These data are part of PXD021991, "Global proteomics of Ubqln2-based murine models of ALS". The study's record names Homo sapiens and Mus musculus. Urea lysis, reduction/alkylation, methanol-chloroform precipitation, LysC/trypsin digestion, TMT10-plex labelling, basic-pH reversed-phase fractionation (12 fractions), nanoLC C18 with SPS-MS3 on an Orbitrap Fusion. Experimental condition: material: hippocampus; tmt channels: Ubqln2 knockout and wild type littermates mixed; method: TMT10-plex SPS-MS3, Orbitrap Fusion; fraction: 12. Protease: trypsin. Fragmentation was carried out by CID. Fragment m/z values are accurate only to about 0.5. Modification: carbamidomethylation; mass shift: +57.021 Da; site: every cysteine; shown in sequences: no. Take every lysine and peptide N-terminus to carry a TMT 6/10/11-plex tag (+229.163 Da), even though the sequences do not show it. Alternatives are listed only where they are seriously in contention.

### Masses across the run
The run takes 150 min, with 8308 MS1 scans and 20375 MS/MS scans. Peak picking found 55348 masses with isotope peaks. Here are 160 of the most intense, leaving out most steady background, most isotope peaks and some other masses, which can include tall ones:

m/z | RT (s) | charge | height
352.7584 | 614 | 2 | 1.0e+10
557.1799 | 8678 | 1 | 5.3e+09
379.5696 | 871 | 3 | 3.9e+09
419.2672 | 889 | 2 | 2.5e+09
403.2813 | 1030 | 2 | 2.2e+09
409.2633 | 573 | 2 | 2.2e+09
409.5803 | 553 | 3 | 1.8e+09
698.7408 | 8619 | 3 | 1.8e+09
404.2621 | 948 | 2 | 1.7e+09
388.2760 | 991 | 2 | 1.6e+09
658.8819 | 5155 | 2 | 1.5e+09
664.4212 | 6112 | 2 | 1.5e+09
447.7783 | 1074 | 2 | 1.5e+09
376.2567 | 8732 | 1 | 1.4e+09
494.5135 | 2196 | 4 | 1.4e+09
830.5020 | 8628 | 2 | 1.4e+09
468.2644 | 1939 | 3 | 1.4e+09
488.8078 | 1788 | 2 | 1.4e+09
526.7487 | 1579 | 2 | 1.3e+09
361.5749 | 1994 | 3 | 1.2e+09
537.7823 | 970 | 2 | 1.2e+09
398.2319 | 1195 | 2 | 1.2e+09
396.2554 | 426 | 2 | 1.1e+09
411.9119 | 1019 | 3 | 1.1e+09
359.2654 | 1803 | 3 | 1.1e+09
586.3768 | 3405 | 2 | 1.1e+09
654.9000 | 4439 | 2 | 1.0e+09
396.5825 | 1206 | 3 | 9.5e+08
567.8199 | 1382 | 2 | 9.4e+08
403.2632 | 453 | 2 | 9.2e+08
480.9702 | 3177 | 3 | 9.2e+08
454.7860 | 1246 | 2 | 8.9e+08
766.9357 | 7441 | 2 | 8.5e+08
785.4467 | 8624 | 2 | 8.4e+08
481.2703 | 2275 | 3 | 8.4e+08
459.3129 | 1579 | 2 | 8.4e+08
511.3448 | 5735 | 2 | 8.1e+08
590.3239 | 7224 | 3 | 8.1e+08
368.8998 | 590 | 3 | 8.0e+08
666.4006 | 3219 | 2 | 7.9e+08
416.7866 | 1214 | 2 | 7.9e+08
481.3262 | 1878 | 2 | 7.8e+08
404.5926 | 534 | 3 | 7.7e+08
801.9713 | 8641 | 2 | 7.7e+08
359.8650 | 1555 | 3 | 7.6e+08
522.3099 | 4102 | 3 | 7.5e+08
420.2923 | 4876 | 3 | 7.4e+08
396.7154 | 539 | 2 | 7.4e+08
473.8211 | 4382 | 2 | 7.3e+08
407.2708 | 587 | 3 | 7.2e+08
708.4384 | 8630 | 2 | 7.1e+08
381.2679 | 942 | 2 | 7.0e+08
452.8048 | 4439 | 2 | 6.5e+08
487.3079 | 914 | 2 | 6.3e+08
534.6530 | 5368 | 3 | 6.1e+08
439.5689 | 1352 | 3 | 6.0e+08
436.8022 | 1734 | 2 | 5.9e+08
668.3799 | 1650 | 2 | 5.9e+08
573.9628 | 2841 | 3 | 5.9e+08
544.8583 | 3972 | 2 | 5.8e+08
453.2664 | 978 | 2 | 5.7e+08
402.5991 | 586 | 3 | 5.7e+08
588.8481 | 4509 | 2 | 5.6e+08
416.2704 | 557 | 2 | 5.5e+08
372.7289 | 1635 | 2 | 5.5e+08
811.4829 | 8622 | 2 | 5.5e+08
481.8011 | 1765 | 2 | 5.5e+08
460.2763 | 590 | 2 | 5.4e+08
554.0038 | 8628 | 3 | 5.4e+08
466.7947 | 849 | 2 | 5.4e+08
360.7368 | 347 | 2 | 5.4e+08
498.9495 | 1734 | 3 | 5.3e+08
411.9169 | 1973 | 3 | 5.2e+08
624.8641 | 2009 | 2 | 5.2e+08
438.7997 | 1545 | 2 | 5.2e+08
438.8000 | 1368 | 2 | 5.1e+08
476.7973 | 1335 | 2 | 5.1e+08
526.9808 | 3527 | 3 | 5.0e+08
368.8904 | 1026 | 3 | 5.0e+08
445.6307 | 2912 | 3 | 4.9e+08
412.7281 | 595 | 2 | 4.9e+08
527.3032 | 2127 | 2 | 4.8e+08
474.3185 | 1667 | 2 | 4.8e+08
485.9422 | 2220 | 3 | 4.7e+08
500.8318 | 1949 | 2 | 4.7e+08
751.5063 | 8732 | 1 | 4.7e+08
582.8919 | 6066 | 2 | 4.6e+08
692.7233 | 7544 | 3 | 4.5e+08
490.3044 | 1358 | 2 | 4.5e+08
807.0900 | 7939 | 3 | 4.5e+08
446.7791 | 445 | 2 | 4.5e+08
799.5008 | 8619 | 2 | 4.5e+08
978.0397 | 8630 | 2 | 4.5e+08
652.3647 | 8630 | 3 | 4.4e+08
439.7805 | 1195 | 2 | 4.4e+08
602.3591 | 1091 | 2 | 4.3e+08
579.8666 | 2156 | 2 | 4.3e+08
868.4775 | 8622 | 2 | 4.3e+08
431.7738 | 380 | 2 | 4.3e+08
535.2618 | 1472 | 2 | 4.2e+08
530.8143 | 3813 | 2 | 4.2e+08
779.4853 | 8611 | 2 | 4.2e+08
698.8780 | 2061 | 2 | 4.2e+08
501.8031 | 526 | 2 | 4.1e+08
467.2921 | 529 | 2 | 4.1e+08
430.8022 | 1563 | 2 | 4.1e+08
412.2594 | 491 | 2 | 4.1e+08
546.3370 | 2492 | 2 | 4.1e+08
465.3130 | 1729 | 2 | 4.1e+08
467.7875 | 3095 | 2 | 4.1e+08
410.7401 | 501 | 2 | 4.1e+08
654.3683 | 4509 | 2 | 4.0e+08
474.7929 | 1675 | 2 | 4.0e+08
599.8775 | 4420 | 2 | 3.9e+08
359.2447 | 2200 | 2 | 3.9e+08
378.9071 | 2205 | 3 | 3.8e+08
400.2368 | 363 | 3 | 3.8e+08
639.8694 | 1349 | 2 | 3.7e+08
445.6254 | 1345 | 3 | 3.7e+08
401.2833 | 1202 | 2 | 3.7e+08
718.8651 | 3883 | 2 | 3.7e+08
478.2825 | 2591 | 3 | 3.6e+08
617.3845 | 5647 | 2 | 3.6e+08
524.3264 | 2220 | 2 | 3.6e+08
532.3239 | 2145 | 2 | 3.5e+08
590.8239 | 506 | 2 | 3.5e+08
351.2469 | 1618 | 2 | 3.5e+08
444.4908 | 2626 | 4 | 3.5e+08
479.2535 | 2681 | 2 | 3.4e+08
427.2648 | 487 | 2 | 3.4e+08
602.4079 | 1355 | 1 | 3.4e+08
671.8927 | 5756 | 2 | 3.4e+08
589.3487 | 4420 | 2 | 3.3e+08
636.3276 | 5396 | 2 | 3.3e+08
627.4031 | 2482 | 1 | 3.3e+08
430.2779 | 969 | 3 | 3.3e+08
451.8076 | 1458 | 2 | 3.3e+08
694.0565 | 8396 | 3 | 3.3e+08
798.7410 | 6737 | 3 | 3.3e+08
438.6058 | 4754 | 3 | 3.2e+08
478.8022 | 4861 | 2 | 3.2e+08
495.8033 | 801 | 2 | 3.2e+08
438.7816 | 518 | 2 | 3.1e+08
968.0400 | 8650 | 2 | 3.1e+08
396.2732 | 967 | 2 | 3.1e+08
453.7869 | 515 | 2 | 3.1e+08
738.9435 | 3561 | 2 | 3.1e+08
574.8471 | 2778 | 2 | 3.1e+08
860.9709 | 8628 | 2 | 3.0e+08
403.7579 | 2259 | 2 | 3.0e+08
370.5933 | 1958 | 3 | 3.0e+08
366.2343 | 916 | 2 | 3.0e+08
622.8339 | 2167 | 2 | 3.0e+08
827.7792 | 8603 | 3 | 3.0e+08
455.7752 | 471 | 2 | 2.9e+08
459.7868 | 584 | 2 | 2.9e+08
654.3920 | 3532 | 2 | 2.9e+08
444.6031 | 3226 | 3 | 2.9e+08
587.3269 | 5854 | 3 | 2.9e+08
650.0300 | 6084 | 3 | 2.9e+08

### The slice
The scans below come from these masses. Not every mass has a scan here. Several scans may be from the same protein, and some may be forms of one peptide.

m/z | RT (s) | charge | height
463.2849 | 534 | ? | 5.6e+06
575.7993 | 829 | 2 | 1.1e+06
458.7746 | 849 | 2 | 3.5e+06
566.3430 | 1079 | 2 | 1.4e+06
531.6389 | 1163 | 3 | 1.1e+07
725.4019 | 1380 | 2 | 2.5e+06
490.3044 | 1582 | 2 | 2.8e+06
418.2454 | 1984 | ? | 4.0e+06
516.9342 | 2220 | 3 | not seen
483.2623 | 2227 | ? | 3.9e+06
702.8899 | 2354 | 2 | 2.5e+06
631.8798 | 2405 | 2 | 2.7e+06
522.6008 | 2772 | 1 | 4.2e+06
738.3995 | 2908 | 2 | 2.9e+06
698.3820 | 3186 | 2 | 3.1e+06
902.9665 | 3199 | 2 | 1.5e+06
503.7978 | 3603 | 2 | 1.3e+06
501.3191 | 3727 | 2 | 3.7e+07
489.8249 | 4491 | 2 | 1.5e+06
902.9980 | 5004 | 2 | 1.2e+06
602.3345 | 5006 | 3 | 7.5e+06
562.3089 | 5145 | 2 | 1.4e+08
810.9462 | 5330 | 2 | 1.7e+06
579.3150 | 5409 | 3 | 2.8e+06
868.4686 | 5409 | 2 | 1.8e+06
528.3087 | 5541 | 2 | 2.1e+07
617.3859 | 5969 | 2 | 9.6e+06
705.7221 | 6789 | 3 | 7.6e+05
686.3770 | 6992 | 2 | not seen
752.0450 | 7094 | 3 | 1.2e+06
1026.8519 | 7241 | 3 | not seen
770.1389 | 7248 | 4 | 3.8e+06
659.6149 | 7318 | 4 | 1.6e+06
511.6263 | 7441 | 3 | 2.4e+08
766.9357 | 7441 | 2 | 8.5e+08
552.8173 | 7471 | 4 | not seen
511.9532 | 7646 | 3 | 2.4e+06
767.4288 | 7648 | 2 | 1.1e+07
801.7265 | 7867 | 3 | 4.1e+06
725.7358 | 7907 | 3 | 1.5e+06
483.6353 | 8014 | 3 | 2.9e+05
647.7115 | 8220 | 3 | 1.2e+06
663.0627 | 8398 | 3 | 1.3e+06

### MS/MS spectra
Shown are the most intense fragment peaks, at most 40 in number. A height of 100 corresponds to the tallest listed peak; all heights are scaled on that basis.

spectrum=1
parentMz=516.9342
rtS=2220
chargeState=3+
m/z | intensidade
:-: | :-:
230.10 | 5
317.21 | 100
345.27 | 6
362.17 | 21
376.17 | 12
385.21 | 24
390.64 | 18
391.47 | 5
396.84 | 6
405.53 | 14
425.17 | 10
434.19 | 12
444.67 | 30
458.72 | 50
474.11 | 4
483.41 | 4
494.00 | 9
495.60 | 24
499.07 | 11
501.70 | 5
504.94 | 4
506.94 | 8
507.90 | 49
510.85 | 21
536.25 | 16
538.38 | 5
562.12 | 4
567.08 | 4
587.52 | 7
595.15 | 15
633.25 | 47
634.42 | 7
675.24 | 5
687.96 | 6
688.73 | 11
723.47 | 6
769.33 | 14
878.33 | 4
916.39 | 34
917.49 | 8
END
Likeliest peptide: HEASDFPCK (confidence 98%)
Assigned peaks: {"376.17": "y1", "536.25": "y2", "633.25": "y3", "317.21": "y3^2", "390.64": "y4^2", "769.33": "b5", "385.21": "b5^2", "916.39": "b6", "458.72": "b6^2", "878.33": "y5-NH3", "510.85": "p-H2O^3", "634.42": "y3 13C", "917.49": "b6 13C"}

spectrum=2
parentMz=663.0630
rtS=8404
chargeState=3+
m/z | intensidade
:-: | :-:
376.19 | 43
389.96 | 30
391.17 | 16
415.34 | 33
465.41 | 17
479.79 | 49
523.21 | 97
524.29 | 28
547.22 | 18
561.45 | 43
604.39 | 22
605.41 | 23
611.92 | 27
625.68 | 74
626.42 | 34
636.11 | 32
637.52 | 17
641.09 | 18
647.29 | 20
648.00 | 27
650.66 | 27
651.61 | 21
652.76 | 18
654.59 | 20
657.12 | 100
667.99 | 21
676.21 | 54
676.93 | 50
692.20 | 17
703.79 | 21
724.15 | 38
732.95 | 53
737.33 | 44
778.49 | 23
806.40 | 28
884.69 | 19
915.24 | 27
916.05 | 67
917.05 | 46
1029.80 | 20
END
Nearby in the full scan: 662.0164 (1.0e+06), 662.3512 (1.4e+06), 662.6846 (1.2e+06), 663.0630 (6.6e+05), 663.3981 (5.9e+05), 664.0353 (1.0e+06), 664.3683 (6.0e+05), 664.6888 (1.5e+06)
Likeliest peptide: KLEEYETLFK (confidence 99%)
Assigned peaks: {"376.19": "y1", "523.21": "y2", "636.11": "y3", "737.33": "y4", "415.34": "b3^2", "479.79": "b4^2", "561.45": "b5^2", "625.68": "b6^2", "676.21": "b7^2", "732.95": "b8^2", "806.40": "b9^2", "657.12": "p-H2O^3", "524.29": "y2 13C"}

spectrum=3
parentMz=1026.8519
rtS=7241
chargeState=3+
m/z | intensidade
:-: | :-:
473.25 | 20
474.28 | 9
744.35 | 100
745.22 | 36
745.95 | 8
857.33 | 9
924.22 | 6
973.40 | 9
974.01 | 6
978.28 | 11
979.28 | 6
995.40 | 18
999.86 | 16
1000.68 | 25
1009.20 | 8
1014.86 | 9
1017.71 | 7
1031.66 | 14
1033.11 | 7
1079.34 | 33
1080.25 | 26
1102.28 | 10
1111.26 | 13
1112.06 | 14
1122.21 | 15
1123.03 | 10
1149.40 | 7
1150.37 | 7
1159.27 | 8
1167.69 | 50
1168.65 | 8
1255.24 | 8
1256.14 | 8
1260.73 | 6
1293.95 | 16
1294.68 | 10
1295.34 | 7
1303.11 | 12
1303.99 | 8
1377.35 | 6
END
Likeliest peptide: DSVDSGSTTPNSPVSESALCIPSSPK isolated at M+1 (confidence 90%)
Assigned peaks: {"473.25": "y2", "744.35": "y5", "857.33": "y6", "999.86": "y17^2", "978.28": "b8", "1079.34": "b9", "1377.35": "b12", "1111.26": "b20^2", "1167.69": "b21^2", "1303.11": "b24^2", "1293.95": "b24-H2O^2", "745.22": "y5 13C", "979.28": "b8 13C", "1080.25": "b9 13C"}

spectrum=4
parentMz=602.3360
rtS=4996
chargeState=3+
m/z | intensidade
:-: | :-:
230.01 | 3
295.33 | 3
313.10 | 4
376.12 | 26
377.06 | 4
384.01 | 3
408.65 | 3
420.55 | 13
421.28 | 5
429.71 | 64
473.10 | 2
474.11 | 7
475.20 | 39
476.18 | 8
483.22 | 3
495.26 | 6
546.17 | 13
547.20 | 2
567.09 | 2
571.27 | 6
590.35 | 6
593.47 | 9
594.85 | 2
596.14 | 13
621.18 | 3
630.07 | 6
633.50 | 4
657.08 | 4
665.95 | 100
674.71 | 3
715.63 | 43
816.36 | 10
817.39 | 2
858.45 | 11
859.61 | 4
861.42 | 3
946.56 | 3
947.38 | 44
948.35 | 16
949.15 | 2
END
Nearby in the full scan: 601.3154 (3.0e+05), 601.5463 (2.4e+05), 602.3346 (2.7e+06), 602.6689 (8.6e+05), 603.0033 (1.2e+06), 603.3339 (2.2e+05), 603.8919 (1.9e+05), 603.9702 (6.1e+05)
Likeliest peptide: QEESLMPSQAVK (confidence 90%)
Assigned peaks: {"376.12": "y1", "475.20": "y2", "546.17": "y3", "858.45": "y6", "429.71": "y6^2", "495.26": "y7^2", "816.36": "b5", "947.38": "b6", "474.11": "b6^2", "665.95": "b10^2", "715.63": "b11^2", "621.18": "b9-H2O^2", "596.14": "p-H2O^3", "377.06": "y1 13C", "476.18": "y2 13C", "547.20": "y3 13C", "817.39": "b5 13C", "859.61": "y6 13C", "948.35": "b6 13C"}

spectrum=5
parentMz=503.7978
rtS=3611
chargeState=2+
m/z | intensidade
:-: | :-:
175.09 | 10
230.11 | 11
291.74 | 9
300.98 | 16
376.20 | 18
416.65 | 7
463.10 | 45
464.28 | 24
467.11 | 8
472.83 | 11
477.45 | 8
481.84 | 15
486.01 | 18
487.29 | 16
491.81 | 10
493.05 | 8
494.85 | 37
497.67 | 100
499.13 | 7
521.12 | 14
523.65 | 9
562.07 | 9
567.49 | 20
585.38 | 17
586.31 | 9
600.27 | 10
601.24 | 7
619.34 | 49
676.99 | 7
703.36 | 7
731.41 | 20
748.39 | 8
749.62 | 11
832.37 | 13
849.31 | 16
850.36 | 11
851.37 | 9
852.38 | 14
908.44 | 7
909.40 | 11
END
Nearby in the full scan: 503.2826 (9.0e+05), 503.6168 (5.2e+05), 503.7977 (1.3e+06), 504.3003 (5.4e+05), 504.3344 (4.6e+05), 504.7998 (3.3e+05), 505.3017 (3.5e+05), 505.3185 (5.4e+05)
Likeliest peptide: SFGPLTR (confidence 85%)
Assigned peaks: {"175.09": "y1", "486.01": "y4", "521.12": "b3", "731.41": "b5", "832.37": "b6", "600.27": "b4-H2O", "703.36": "a5", "494.85": "p-H2O^2"}

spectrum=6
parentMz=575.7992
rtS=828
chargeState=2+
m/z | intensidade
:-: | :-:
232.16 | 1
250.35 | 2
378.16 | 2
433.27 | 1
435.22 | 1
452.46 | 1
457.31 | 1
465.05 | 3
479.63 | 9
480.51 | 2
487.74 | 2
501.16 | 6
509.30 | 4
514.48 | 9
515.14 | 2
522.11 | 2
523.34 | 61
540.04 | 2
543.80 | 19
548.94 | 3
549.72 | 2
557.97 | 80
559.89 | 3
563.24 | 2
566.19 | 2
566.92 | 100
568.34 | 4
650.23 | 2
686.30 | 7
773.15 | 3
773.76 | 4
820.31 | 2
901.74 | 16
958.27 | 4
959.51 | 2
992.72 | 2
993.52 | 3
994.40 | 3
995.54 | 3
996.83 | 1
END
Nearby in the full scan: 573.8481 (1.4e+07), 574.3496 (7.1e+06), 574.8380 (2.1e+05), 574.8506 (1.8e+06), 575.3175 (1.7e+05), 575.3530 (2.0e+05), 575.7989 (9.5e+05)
Likeliest peptide: TGLANSQGSS (confidence 99%)
Assigned peaks: {"378.16": "y4", "465.05": "y5", "650.23": "y7", "501.16": "b3", "686.30": "b5", "773.15": "b6", "901.74": "b7", "958.27": "b8", "566.92": "p-H2O^2"}

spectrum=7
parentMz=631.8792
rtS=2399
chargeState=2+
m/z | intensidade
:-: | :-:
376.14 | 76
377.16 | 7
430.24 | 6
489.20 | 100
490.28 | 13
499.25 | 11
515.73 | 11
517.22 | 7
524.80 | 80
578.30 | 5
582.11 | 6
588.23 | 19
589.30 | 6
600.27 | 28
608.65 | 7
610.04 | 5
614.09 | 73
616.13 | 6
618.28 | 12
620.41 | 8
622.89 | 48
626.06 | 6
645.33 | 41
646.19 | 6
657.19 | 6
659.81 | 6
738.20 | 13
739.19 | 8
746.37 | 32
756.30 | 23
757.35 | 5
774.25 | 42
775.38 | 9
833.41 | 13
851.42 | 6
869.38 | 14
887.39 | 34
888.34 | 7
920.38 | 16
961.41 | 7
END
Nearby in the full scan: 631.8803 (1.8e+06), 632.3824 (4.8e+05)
Likeliest peptide: ISSPCLK (confidence 75%)
Assigned peaks: {"376.14": "y1", "746.37": "y4", "833.41": "y5", "920.38": "y6", "430.24": "b2", "517.22": "b3", "774.25": "b5", "887.39": "b6", "499.25": "b3-H2O", "756.30": "b5-H2O", "869.38": "b6-H2O", "489.20": "y2 or a3", "622.89": "p-H2O^2", "377.16": "y1 13C", "757.35": "b5-H2O 13C", "775.38": "b5 13C", "888.34": "b6 13C"}

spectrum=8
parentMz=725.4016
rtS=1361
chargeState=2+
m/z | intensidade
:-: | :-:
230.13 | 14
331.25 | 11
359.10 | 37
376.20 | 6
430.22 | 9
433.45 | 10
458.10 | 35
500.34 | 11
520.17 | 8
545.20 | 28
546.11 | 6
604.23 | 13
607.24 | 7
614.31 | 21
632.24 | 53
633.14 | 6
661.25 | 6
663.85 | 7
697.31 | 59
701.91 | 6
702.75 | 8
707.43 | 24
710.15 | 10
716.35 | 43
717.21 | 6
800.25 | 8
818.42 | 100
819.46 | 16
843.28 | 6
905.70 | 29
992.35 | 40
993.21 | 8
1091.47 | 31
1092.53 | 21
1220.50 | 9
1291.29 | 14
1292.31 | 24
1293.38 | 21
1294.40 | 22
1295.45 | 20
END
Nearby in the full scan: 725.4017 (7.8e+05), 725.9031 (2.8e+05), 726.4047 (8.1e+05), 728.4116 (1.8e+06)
Likeliest peptide: EVSSPGGSSGK (confidence 99%)
Assigned peaks: {"376.20": "y1", "433.45": "y2", "520.17": "y3", "607.24": "y4", "818.42": "y7", "992.35": "y9", "1091.47": "y10", "359.10": "b1", "458.10": "b2", "545.20": "b3", "632.24": "b4", "843.28": "b7", "800.25": "y7-H2O", "614.31": "b4-H2O", "331.25": "a1", "430.22": "a2", "604.23": "a4", "716.35": "p-H2O^2", "546.11": "b3 13C", "633.14": "b4 13C", "819.46": "y7 13C", "993.21": "y9 13C", "1092.53": "y10 13C"}

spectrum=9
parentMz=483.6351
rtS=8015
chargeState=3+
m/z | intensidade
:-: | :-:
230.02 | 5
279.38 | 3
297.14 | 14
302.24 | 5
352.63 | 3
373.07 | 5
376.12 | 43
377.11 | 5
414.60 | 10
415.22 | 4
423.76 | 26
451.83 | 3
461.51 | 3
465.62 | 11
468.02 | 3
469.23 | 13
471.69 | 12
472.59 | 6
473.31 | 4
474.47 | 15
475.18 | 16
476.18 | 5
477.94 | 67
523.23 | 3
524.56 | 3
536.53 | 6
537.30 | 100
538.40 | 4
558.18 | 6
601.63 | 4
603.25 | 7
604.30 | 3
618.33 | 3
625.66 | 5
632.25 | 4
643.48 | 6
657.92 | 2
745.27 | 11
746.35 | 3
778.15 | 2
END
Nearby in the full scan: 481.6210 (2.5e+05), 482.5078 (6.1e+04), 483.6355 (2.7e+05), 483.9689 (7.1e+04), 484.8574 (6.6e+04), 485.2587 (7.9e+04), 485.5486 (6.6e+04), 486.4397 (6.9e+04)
Likeliest peptide: LMSALTQVK (confidence 99%)
Assigned peaks: {"376.12": "y1", "475.18": "y2", "603.25": "y3", "352.63": "y4^2", "632.25": "b4", "745.27": "b5", "373.07": "b5^2", "423.76": "b6^2", "537.30": "b8^2", "414.60": "b6-H2O^2", "377.11": "y1 13C", "476.18": "y2 13C", "604.30": "y3 13C", "746.35": "b5 13C"}

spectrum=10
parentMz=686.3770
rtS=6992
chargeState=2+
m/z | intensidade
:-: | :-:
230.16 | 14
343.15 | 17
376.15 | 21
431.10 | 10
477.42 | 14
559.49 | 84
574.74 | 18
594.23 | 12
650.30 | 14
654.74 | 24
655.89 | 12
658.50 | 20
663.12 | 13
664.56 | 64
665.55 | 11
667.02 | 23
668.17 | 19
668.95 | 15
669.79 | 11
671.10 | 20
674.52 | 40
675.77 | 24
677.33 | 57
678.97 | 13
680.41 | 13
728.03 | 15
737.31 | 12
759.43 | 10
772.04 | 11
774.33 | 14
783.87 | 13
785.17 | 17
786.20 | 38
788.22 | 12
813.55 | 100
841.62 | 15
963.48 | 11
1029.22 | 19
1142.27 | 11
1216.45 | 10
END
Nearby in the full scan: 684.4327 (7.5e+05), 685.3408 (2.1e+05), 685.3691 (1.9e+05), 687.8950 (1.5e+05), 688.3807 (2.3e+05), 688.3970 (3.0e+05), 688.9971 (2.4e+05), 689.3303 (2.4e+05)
Likeliest peptide: ITDYGLASFR (confidence 90%)
Assigned peaks: {"650.30": "y6", "813.55": "y7", "1029.22": "y9", "343.15": "b1", "559.49": "b3", "963.48": "b7", "677.33": "p-H2O^2"}

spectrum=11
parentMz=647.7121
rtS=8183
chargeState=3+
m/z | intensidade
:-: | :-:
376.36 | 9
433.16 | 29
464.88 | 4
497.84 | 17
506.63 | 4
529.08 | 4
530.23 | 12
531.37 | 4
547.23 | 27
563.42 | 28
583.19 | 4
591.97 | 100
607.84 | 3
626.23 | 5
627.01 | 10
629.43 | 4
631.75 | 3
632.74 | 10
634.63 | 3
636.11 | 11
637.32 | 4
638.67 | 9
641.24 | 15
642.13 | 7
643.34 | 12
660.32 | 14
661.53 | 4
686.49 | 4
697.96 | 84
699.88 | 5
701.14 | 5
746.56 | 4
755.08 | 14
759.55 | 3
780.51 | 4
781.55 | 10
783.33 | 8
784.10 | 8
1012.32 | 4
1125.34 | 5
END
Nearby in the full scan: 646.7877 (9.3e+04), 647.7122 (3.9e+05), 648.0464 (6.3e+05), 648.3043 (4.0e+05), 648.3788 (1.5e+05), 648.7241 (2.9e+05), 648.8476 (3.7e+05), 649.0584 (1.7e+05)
Likeliest peptide: NNENPTLLGVLNGK (confidence 99%)
Assigned peaks: {"376.36": "y1", "433.16": "y2", "547.23": "y3", "660.32": "y4", "759.55": "y5", "701.14": "b4", "1012.32": "b7", "506.63": "b7^2", "1125.34": "b8", "591.97": "b9^2", "641.24": "b10^2", "697.96": "b11^2", "755.08": "b12^2", "783.33": "b13^2", "530.23": "y3-NH3", "643.34": "y4-NH3", "497.84": "b7-H2O^2", "563.42": "b8^2 or y9-H2O^2", "632.74": "b10-H2O^2 or b10-NH3^2", "531.37": "y3-NH3 13C"}

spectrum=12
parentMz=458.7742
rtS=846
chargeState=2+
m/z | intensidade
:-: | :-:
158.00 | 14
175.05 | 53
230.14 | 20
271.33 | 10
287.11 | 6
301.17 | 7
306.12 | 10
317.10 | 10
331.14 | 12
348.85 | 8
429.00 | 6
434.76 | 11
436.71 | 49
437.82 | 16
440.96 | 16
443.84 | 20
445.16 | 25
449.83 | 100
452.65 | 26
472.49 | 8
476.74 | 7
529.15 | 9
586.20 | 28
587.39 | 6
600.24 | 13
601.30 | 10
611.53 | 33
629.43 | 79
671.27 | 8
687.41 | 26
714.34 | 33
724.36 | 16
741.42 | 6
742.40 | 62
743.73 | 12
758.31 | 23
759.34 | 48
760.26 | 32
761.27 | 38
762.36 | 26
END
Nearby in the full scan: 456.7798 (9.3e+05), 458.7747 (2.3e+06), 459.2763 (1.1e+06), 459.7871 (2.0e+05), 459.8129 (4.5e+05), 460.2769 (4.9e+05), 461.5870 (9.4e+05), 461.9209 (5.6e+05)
Likeliest peptide: TGGPSIR (confidence 80%)
Assigned peaks: {"175.05": "y1", "529.15": "y5", "586.20": "y6", "331.14": "b1", "445.16": "b3", "629.43": "b5", "742.40": "b6", "158.00": "y1-NH3", "724.36": "b6-H2O", "449.83": "p-H2O^2", "587.39": "y6 13C"}

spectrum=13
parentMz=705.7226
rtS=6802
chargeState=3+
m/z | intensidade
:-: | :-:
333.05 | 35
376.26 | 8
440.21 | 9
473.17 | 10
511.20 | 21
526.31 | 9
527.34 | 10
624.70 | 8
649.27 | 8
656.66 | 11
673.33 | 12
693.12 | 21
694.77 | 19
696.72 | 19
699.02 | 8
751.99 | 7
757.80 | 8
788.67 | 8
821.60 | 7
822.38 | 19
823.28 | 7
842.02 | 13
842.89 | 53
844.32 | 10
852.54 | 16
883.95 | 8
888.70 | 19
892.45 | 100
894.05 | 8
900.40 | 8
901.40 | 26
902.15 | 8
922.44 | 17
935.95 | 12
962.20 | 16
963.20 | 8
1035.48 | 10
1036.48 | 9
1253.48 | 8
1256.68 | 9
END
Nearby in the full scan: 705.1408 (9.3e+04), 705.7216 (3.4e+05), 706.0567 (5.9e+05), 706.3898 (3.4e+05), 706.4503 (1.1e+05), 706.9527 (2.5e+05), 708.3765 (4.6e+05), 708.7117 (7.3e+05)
Likeliest peptide: LPQQQQQSFQQLVSAR (confidence 90%)
Assigned peaks: {"333.05": "y3", "673.33": "y6", "1035.48": "y9", "440.21": "b2", "842.89": "b12^2", "892.45": "b13^2", "935.95": "b14^2", "527.34": "y5-H2O", "962.20": "b15-H2O^2"}

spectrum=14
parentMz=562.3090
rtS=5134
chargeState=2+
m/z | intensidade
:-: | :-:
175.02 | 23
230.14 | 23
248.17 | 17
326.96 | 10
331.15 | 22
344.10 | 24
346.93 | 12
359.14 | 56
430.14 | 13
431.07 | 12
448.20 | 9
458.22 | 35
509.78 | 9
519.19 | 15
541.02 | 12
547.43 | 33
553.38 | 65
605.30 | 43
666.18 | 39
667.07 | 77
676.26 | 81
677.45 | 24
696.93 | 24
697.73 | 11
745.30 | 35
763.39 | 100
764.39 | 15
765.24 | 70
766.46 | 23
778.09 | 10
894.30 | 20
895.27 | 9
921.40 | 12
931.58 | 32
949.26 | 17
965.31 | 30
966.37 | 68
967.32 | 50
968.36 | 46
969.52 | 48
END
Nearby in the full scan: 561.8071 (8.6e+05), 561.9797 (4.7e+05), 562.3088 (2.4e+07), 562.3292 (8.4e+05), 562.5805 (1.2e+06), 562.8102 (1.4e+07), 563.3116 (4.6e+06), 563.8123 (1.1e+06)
Likeliest peptide: EVFASWR (confidence 99%)
Assigned peaks: {"175.02": "y1", "448.20": "y3", "519.19": "y4", "666.18": "y5", "765.24": "y6", "359.14": "b1", "458.22": "b2", "605.30": "b3", "676.26": "b4", "763.39": "b5", "344.10": "y2-NH3", "745.30": "b5-H2O", "331.15": "a1", "921.40": "a6", "430.14": "a2 or y3-H2O", "553.38": "p-H2O^2", "677.45": "b4 13C", "764.39": "b5 13C"}

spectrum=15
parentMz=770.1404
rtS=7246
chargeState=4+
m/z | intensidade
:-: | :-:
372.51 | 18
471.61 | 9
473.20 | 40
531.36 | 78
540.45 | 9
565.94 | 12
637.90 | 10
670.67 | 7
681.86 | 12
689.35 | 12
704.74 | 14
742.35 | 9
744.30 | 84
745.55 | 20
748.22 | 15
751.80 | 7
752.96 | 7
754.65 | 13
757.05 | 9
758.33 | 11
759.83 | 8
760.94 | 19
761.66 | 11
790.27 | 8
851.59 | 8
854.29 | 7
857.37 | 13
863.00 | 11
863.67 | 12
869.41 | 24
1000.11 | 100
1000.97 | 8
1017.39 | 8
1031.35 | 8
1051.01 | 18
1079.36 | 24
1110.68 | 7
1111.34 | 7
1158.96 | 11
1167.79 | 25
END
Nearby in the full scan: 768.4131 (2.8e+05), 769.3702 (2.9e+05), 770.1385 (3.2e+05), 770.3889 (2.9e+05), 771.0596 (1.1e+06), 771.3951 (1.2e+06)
Likeliest peptide: DSVDSGSTTPNSPVSESALCIPSSPK (confidence 90%)
Assigned peaks: {"473.20": "y2", "744.30": "y5", "372.51": "y5^2", "857.37": "y6", "1017.39": "y7", "565.94": "y8^2", "752.96": "y12^2", "1000.11": "y17^2", "1051.01": "y18^2", "790.27": "b6", "1079.36": "b9", "689.35": "b12^2", "1031.35": "b19^2", "1167.79": "b21^2", "531.36": "b3 or b9-H2O^2"}

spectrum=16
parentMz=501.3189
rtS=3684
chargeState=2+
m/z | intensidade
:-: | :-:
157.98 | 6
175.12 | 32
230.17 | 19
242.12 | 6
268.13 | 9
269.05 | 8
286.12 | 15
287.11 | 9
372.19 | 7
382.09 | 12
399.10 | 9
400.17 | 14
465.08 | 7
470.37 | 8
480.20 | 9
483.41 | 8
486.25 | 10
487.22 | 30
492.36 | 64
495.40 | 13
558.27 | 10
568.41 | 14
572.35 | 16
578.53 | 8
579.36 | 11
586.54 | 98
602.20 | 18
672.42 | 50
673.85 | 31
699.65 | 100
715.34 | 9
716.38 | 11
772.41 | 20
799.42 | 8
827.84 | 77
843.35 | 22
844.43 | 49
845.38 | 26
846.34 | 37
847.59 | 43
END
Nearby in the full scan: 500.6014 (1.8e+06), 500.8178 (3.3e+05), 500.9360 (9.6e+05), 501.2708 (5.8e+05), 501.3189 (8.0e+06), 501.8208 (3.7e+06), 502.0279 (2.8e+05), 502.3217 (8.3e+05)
Likeliest peptide: GLSVLQR (confidence 98%)
Assigned peaks: {"175.12": "y1", "602.20": "y5", "715.34": "y6", "400.17": "b2", "487.22": "b3", "586.54": "b4", "699.65": "b5", "157.98": "y1-NH3", "286.12": "y2-NH3", "382.09": "b2-H2O", "568.41": "b4-H2O", "372.19": "a2", "799.42": "a6", "492.36": "p-H2O^2"}

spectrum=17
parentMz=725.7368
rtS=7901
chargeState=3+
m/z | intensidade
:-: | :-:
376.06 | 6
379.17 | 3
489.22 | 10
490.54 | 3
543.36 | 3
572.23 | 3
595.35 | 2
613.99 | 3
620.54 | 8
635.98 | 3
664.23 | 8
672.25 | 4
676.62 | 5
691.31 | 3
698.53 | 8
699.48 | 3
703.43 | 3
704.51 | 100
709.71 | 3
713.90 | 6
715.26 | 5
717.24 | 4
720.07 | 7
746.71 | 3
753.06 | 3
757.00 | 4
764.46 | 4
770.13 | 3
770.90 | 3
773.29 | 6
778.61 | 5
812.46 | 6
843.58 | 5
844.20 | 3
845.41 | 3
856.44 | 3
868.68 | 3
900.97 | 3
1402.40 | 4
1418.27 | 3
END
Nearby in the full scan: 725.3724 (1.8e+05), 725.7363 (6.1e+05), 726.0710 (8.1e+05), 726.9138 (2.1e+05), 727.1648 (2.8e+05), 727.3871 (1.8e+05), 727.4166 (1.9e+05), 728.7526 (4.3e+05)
Likeliest peptide: TIVEM(ox)ENSGLVHMLK (confidence 99%)
Assigned peaks: {"376.06": "y1", "489.22": "y2", "379.17": "y4^2", "856.44": "y5", "543.36": "b3", "672.25": "b4", "709.71": "b11^2"}

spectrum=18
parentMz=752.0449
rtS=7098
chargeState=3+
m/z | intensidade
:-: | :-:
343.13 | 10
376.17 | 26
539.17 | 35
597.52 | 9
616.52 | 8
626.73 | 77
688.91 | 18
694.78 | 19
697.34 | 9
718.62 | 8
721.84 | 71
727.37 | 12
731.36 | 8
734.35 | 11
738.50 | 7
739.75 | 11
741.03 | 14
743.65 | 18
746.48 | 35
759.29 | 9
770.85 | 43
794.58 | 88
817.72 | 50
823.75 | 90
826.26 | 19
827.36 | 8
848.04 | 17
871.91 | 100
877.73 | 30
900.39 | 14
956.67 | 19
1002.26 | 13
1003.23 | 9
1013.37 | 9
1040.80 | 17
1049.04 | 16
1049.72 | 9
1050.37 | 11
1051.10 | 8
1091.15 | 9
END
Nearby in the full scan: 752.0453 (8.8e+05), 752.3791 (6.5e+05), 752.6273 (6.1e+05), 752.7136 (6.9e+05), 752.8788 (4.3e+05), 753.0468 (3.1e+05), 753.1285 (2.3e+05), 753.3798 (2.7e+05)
Likeliest peptide: unidentified

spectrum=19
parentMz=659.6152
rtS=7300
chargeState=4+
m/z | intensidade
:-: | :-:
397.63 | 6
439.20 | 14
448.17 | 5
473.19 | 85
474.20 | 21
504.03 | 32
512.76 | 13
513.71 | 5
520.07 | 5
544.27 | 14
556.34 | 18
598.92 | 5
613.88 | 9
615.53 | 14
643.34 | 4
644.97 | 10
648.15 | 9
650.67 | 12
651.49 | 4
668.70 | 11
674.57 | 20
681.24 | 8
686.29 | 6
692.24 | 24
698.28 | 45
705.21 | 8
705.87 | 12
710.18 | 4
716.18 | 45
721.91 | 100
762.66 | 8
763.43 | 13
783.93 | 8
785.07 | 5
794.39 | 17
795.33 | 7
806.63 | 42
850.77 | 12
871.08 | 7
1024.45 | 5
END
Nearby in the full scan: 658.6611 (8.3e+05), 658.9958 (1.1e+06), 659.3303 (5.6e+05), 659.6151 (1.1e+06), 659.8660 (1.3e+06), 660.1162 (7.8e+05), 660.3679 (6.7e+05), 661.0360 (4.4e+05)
Likeliest peptide: APDPAITESDSPGVGVAGVAAAPK (confidence 99%)
Assigned peaks: {"473.19": "y2", "544.27": "y3", "615.53": "y4", "686.29": "y5", "705.21": "y14^2", "763.43": "y15^2", "806.63": "y16^2", "871.08": "y17^2", "681.24": "b5", "794.39": "b6", "1024.45": "b8", "556.34": "b9^2", "783.93": "b14^2", "613.88": "y12^2 or b10^2", "474.20": "y2 13C", "795.33": "b6 13C"}

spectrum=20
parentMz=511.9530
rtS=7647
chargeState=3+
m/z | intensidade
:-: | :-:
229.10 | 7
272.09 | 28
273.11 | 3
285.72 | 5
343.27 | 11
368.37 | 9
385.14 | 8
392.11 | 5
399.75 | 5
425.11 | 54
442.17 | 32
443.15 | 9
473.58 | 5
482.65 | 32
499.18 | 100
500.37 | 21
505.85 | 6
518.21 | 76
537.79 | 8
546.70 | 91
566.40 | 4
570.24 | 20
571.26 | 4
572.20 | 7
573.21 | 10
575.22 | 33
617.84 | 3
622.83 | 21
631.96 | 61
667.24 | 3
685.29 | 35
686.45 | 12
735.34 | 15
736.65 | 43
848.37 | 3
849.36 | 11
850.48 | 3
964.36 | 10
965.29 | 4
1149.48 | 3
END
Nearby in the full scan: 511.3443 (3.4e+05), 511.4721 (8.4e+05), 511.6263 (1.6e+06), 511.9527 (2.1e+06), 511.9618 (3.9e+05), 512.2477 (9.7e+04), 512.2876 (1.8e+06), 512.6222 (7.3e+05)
Likeliest peptide: ITQ(deam)YLDAGGIPR (confidence 95%)
Assigned peaks: {"272.09": "y2", "385.14": "y3", "442.17": "y4", "499.18": "y5", "570.24": "y6", "285.72": "y6^2", "685.29": "y7", "399.75": "y8^2", "573.21": "b3", "849.36": "b5", "964.36": "b6", "482.65": "b6^2", "518.21": "b7^2", "546.70": "b8^2", "1149.48": "b9", "575.22": "b9^2", "631.96": "b10^2", "667.24": "y7-H2O", "473.58": "b6-H2O^2", "537.79": "b8-H2O^2", "566.40": "b9-H2O^2", "622.83": "b10-H2O^2", "343.27": "y7^2 or b1", "425.11": "y4-NH3 or b5^2", "505.85": "p-H2O^3", "443.15": "y4 13C", "500.37": "y5 13C", "571.26": "y6 13C", "686.45": "y7 13C", "850.48": "b5 13C", "965.29": "b6 13C"}

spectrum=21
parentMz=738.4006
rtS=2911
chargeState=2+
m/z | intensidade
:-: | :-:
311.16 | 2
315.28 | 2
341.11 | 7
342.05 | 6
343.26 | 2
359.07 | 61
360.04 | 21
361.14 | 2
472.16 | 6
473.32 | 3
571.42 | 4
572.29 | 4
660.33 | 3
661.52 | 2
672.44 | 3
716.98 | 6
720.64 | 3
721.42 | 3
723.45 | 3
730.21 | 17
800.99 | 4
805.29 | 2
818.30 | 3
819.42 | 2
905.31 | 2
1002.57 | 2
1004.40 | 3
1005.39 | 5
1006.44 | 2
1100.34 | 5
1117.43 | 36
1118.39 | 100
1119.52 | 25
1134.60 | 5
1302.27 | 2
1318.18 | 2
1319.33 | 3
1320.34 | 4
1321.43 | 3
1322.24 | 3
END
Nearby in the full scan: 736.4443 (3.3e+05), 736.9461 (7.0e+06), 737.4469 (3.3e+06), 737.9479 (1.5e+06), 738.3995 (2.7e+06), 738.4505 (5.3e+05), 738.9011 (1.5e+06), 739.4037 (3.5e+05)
Likeliest peptide: LEVTQTTDPSR (confidence 98%)
Assigned peaks: {"359.07": "y3", "905.31": "y8", "1004.40": "y9", "472.16": "b2", "672.44": "b4", "1002.57": "b7", "1117.43": "b8", "341.11": "y3-H2O", "730.21": "p-NH3^2", "360.04": "y3 13C"}

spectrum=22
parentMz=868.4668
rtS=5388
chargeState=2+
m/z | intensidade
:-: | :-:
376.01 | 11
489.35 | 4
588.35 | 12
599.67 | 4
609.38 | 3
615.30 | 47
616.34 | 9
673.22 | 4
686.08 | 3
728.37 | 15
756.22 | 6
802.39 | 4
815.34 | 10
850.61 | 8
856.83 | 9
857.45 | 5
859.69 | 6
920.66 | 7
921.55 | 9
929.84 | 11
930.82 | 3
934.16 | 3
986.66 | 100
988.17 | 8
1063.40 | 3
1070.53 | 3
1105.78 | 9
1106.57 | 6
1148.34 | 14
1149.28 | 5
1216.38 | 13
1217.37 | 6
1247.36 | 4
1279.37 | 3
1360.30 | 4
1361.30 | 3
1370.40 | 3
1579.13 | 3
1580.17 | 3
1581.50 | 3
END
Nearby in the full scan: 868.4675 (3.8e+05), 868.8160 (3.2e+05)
Likeliest peptide: LNSEECADVLK (confidence 99%)
Assigned peaks: {"376.01": "y1", "489.35": "y2", "588.35": "y3", "1063.40": "y7", "1279.37": "y9", "673.22": "b4", "802.39": "b5", "1148.34": "b8", "1247.36": "b9", "756.22": "y5-H2O", "1149.28": "b8 13C"}

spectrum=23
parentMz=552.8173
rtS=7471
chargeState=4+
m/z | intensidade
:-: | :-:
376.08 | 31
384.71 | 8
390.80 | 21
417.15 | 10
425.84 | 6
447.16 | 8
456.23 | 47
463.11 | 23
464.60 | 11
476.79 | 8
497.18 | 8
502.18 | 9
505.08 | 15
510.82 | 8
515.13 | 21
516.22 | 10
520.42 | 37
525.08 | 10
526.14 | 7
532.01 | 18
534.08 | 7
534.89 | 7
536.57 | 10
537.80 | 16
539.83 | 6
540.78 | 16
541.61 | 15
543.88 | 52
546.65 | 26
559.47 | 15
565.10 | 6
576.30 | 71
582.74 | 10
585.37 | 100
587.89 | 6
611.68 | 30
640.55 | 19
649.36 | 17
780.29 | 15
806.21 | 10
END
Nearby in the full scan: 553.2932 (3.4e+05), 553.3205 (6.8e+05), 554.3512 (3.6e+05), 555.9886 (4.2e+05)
Likeliest peptide: SPTPPAMQPLPLASQSK (confidence 90%)
Assigned peaks: {"376.08": "y1", "463.11": "y2", "536.57": "y8^2", "585.37": "y9^2", "649.36": "y10^2", "515.13": "b3", "780.29": "b6", "456.23": "b7^2", "520.42": "b8^2", "497.18": "b3-H2O", "516.22": "b3 13C"}

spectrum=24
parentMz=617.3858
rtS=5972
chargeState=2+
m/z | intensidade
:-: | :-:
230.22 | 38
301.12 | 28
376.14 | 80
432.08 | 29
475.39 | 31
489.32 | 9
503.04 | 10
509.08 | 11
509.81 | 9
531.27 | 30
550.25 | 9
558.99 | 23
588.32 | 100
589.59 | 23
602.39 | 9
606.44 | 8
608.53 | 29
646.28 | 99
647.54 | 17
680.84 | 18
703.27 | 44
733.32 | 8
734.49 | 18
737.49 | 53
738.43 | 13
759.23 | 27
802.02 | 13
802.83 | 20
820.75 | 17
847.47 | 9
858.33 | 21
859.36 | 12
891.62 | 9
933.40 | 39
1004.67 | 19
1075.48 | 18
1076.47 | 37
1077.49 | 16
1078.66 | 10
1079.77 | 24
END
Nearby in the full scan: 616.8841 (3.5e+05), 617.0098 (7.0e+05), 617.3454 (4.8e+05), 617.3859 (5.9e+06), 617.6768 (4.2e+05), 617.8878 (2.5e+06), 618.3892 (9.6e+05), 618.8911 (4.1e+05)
Likeliest peptide: AMVDIVK (confidence 99%)
Assigned peaks: {"376.14": "y1", "475.39": "y2", "588.32": "y3", "703.27": "y4", "933.40": "y6", "301.12": "b1", "432.08": "b2", "531.27": "b3", "646.28": "b4", "759.23": "b5", "858.33": "b6", "503.04": "a3", "608.53": "p-H2O^2", "859.36": "b6 13C"}

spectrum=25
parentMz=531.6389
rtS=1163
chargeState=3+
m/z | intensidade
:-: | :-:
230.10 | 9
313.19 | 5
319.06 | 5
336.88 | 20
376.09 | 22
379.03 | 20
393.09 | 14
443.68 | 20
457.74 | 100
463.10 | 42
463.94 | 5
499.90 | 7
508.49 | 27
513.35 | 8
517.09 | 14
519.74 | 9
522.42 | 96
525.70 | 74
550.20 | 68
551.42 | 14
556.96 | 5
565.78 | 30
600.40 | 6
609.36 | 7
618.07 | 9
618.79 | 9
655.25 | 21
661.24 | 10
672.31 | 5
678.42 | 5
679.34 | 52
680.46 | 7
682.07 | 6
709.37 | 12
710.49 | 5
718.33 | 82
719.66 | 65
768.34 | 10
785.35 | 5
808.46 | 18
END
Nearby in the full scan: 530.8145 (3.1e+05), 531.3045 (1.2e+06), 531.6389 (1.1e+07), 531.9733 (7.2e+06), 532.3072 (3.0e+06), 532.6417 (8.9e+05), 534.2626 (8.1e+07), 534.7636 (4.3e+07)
Likeliest peptide: RGTQLEESSK (confidence 99%)
Assigned peaks: {"376.09": "y1", "463.10": "y2", "550.20": "y3", "679.34": "y4", "808.46": "y5", "672.31": "b4", "336.88": "b4^2", "785.35": "b5", "393.09": "b5^2", "457.74": "b6^2", "522.42": "b7^2", "565.78": "b8^2", "609.36": "b9^2", "661.24": "y4-H2O", "655.25": "b4-NH3", "513.35": "b7-H2O^2", "556.96": "b8-H2O^2", "600.40": "b9-H2O^2", "463.94": "y2 13C", "680.46": "y4 13C"}

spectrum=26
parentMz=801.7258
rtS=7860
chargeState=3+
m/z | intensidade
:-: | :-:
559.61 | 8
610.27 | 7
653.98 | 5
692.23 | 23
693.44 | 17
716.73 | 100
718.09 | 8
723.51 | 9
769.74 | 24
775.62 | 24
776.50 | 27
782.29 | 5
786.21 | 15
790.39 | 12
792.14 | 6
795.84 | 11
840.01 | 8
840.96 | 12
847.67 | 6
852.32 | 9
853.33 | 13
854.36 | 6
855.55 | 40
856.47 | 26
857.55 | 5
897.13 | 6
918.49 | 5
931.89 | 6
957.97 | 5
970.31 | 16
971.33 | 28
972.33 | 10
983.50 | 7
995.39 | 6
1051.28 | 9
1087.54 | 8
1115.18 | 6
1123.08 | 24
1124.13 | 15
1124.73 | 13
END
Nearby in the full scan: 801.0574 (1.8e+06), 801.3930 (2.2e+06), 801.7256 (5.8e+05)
Likeliest peptide: unassigned

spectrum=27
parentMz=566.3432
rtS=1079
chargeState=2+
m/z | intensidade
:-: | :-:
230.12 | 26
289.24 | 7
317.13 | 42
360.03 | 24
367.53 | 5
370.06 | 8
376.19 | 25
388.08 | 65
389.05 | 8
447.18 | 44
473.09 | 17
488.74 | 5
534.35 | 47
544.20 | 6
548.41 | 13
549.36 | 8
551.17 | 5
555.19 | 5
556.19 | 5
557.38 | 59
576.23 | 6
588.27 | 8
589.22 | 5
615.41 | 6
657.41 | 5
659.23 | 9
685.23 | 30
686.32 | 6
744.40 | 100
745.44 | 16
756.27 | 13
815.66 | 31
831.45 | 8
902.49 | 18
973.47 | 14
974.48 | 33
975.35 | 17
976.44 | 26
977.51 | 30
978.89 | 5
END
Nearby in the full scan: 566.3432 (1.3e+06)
Likeliest peptide: SAPAEAK (confidence 95%)
Assigned peaks: {"376.19": "y1", "447.18": "y2", "576.23": "y3", "744.40": "y5", "317.13": "b1", "388.08": "b2", "556.19": "b4", "685.23": "b5", "756.27": "b6", "370.06": "b2-H2O", "289.24": "a1", "360.03": "a2", "557.38": "p-H2O^2", "389.05": "b2 13C", "686.32": "b5 13C", "745.44": "y5 13C"}

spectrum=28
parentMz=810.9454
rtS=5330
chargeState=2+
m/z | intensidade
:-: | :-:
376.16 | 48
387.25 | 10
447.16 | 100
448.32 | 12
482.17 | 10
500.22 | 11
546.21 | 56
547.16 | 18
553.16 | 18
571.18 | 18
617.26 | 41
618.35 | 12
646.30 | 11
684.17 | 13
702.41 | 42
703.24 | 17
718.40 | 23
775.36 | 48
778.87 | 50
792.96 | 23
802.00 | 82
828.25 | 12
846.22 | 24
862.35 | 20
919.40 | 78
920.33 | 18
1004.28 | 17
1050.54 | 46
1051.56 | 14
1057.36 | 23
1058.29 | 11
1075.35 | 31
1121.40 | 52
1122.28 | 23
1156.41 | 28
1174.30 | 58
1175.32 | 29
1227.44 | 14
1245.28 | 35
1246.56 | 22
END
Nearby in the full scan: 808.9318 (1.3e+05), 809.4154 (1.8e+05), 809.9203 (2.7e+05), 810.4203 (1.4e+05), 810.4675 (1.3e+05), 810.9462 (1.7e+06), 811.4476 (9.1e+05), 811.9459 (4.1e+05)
Likeliest peptide: SEEAVGTEAAAK (confidence 35%); ILDMCAAPGSK (confidence 10%)
Assigned peaks (best match): {"376.16": "y1", "447.16": "y2", "718.40": "y5", "646.30": "b4", "1174.30": "b10", "1245.28": "b11", "500.22": "y3-H2O", "571.18": "y4-H2O", "1156.41": "b10-H2O", "1227.44": "b11-H2O", "1004.28": "a8", "802.00": "p-H2O^2", "448.32": "y2 13C"}

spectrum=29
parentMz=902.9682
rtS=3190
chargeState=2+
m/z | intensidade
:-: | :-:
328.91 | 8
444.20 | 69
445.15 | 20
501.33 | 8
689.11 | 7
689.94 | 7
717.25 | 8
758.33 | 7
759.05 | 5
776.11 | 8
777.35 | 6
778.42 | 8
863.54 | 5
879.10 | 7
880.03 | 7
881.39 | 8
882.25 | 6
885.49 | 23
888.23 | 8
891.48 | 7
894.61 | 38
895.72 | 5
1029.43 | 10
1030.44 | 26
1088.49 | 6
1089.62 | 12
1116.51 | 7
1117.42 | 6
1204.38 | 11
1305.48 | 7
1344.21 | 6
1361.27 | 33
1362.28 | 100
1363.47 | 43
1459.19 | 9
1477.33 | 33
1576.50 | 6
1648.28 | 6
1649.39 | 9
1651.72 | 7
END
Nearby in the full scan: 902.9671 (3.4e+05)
Likeliest peptide: VN(deam)GTSSPQSPLSTSGR (confidence 60%)
Assigned peaks: {"717.25": "y7", "1029.43": "y10", "1116.51": "y11", "1361.27": "y14", "328.91": "b1", "444.20": "b2", "501.33": "b3", "689.11": "b5", "776.11": "b6", "1088.49": "b9", "758.33": "b6-H2O", "445.15": "b2 13C"}

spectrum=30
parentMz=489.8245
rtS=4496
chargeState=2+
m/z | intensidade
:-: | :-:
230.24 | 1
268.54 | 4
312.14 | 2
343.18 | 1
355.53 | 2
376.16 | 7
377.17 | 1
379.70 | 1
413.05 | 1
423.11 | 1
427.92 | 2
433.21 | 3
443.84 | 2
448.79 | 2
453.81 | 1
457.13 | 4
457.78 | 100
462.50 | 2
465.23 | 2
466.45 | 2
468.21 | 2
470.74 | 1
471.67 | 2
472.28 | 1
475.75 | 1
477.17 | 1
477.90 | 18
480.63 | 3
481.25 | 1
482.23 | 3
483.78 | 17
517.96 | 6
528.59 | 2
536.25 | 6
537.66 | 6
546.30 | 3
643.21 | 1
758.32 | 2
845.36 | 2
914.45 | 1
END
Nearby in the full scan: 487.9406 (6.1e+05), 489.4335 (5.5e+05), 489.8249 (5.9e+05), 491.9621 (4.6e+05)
Likeliest peptide: unidentified

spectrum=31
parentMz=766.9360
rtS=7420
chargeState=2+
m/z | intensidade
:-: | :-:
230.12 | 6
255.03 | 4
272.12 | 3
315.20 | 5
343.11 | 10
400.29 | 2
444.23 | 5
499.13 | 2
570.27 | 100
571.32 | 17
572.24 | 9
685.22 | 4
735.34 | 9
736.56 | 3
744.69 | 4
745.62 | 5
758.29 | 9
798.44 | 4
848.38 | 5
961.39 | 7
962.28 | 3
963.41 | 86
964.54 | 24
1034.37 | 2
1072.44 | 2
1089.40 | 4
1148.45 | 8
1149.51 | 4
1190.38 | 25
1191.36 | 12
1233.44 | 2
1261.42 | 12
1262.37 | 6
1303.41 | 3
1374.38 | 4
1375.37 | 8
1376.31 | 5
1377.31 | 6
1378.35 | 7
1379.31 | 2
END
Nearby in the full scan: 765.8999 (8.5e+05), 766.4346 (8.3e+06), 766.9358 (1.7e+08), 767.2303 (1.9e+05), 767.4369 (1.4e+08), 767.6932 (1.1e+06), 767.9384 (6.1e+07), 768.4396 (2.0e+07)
Compared with scan 20, the neutral mass is about 0.98 Da lighter. Shared peaks include scan 20's y2, y5, y6 and y7.
Likeliest peptide: ITQYLDAGGIPR (confidence 99%)
Assigned peaks: {"272.12": "y2", "499.13": "y5", "570.27": "y6", "685.22": "y7", "798.44": "y8", "961.39": "y9", "1089.40": "y10", "1190.38": "y11", "343.11": "b1", "444.23": "b2", "572.24": "b3", "735.34": "b4", "848.38": "b5", "963.41": "b6", "1034.37": "b7", "1148.45": "b9", "1261.42": "b10", "255.03": "y2-NH3", "1072.44": "y10-NH3", "315.20": "a1", "571.32": "y6 13C", "962.28": "y9 13C", "964.54": "b6 13C", "1149.51": "b9 13C", "1191.36": "y11 13C", "1262.37": "b10 13C"}

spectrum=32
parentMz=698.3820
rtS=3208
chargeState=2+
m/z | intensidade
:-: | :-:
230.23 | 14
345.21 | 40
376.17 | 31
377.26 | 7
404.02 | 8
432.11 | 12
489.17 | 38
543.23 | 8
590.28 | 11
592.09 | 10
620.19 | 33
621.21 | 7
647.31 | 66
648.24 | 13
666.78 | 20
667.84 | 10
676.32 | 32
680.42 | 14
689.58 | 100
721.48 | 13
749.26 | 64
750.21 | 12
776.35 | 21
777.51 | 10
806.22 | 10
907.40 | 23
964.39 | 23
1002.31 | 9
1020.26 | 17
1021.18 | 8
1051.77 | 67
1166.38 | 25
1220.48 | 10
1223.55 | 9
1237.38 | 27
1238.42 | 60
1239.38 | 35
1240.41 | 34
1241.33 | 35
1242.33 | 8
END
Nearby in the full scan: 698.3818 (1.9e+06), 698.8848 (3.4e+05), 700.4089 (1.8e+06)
Likeliest peptide: DSGMEGTLK (confidence 99%)
Assigned peaks: {"376.17": "y1", "590.28": "y3", "647.31": "y4", "776.35": "y5", "907.40": "y6", "964.39": "y7", "345.21": "b1", "432.11": "b2", "620.19": "b4", "749.26": "b5", "806.22": "b6", "1020.26": "b8", "1002.31": "b8-H2O", "404.02": "a2", "489.17": "b3 or y2", "689.58": "p-H2O^2", "377.26": "y1 13C", "621.21": "b4 13C", "648.24": "y4 13C", "750.21": "b5 13C", "777.51": "y5 13C", "1021.18": "b8 13C"}

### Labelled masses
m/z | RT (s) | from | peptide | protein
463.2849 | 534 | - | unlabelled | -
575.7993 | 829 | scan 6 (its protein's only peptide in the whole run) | TGLANSQGSS | Lemd3 (rests on one peptide)
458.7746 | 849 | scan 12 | TGGPSIR (uncertain) | RASAL2, if the peptide is right
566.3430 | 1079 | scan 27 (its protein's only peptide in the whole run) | SAPAEAK | Sobp (rests on one peptide)
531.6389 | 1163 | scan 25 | RGTQLEESSK | Raph1
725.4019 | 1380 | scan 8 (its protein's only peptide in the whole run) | EVSSPGGSSGK | Prkag2 (rests on one peptide)
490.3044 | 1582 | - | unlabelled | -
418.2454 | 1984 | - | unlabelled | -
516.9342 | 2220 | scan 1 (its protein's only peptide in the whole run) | HEASDFPCK | Ptpn1 (rests on one peptide)
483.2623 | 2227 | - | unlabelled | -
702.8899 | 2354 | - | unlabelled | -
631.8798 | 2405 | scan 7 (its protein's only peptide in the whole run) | ISSPCLK (uncertain) | CACNA1G, if the peptide is right (rests on one peptide)
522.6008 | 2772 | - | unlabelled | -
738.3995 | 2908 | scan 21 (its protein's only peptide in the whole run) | LEVTQTTDPSR | Sez6l2 (or a close relative) (rests on one peptide)
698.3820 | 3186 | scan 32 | DSGMEGTLK | Ppp1r13b
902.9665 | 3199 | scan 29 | VN(deam)GTSSPQSPLSTSGR (uncertain) | Ppp1r13b, if the peptide is right
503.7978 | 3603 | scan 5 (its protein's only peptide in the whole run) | SFGPLTR | Ephb1 (rests on one peptide)
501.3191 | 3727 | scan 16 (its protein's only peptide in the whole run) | GLSVLQR | Gria1 (rests on one peptide)
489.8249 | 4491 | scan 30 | unlabelled | -
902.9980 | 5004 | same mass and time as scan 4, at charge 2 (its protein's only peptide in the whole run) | QEESLMPSQAVK | Ehd1 (rests on one peptide)
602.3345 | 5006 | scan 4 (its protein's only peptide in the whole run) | QEESLMPSQAVK | Ehd1 (rests on one peptide)
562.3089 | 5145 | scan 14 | EVFASWR | Dab2ip (or a close relative)
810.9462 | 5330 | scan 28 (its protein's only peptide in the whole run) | SEEAVGTEAAAK (only a guess) | Cnst, if the peptide is right (rests on one peptide)
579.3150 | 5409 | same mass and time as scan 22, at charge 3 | LNSEECADVLK | Wdr11
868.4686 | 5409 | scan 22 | LNSEECADVLK | Wdr11
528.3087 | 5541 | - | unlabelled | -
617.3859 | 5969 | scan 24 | AMVDIVK | Grm5 (or a close relative)
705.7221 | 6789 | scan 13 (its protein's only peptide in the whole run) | LPQQQQQSFQQLVSAR | Prox1 (rests on one peptide)
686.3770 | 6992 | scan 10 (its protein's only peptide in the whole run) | ITDYGLASFR | Npr2 (rests on one peptide)
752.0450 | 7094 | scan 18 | unlabelled | -
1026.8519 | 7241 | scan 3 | DSVDSGSTTPNSPVSESALCIPSSPK isolated at M+1 | Grm5
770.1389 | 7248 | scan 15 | DSVDSGSTTPNSPVSESALCIPSSPK | Grm5
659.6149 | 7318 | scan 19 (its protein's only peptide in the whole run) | APDPAITESDSPGVGVAGVAAAPK | Abl2 (rests on one peptide)
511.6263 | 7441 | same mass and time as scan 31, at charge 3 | ITQYLDAGGIPR | Camk2a
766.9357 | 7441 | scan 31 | ITQYLDAGGIPR | Camk2a
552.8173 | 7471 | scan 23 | SPTPPAMQPLPLASQSK | Raph1
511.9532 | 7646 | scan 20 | ITQ(deam)YLDAGGIPR | Camk2a
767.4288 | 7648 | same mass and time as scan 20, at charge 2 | ITQ(deam)YLDAGGIPR | Camk2a
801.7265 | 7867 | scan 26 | unlabelled | -
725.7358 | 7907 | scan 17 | TIVEM(ox)ENSGLVHMLK | Cul3
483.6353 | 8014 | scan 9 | LMSALTQVK | RASAL2
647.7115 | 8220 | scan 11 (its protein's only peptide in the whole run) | NNENPTLLGVLNGK | Agpat4 (rests on one peptide)
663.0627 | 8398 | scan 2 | KLEEYETLFK | Dab2ip

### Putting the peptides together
- Scans 2 and 14: 2 peptides of Disabled homolog 2-interacting protein (Dab2ip, Q3UHC7). These scans cover residues 495-501 and 1055-1064 of its 1189 residues. 1 of the peptides could also come from a close relative.
- Scans 3, 15 and 24: 2 peptides of Metabotropic glutamate receptor 5 (Grm5, Q3UVX5). These scans cover residues 200-206 and 1162-1187 of its 1203 residues. 1 of the peptides could also come from a close relative.
- Scans 23 and 25: 2 peptides of Ras association (RalGDS/AF-6) and pleckstrin homology domains 1 (Raph1, F2Z3U3). These scans cover residues 584-593 and 687-703 of its 1266 residues.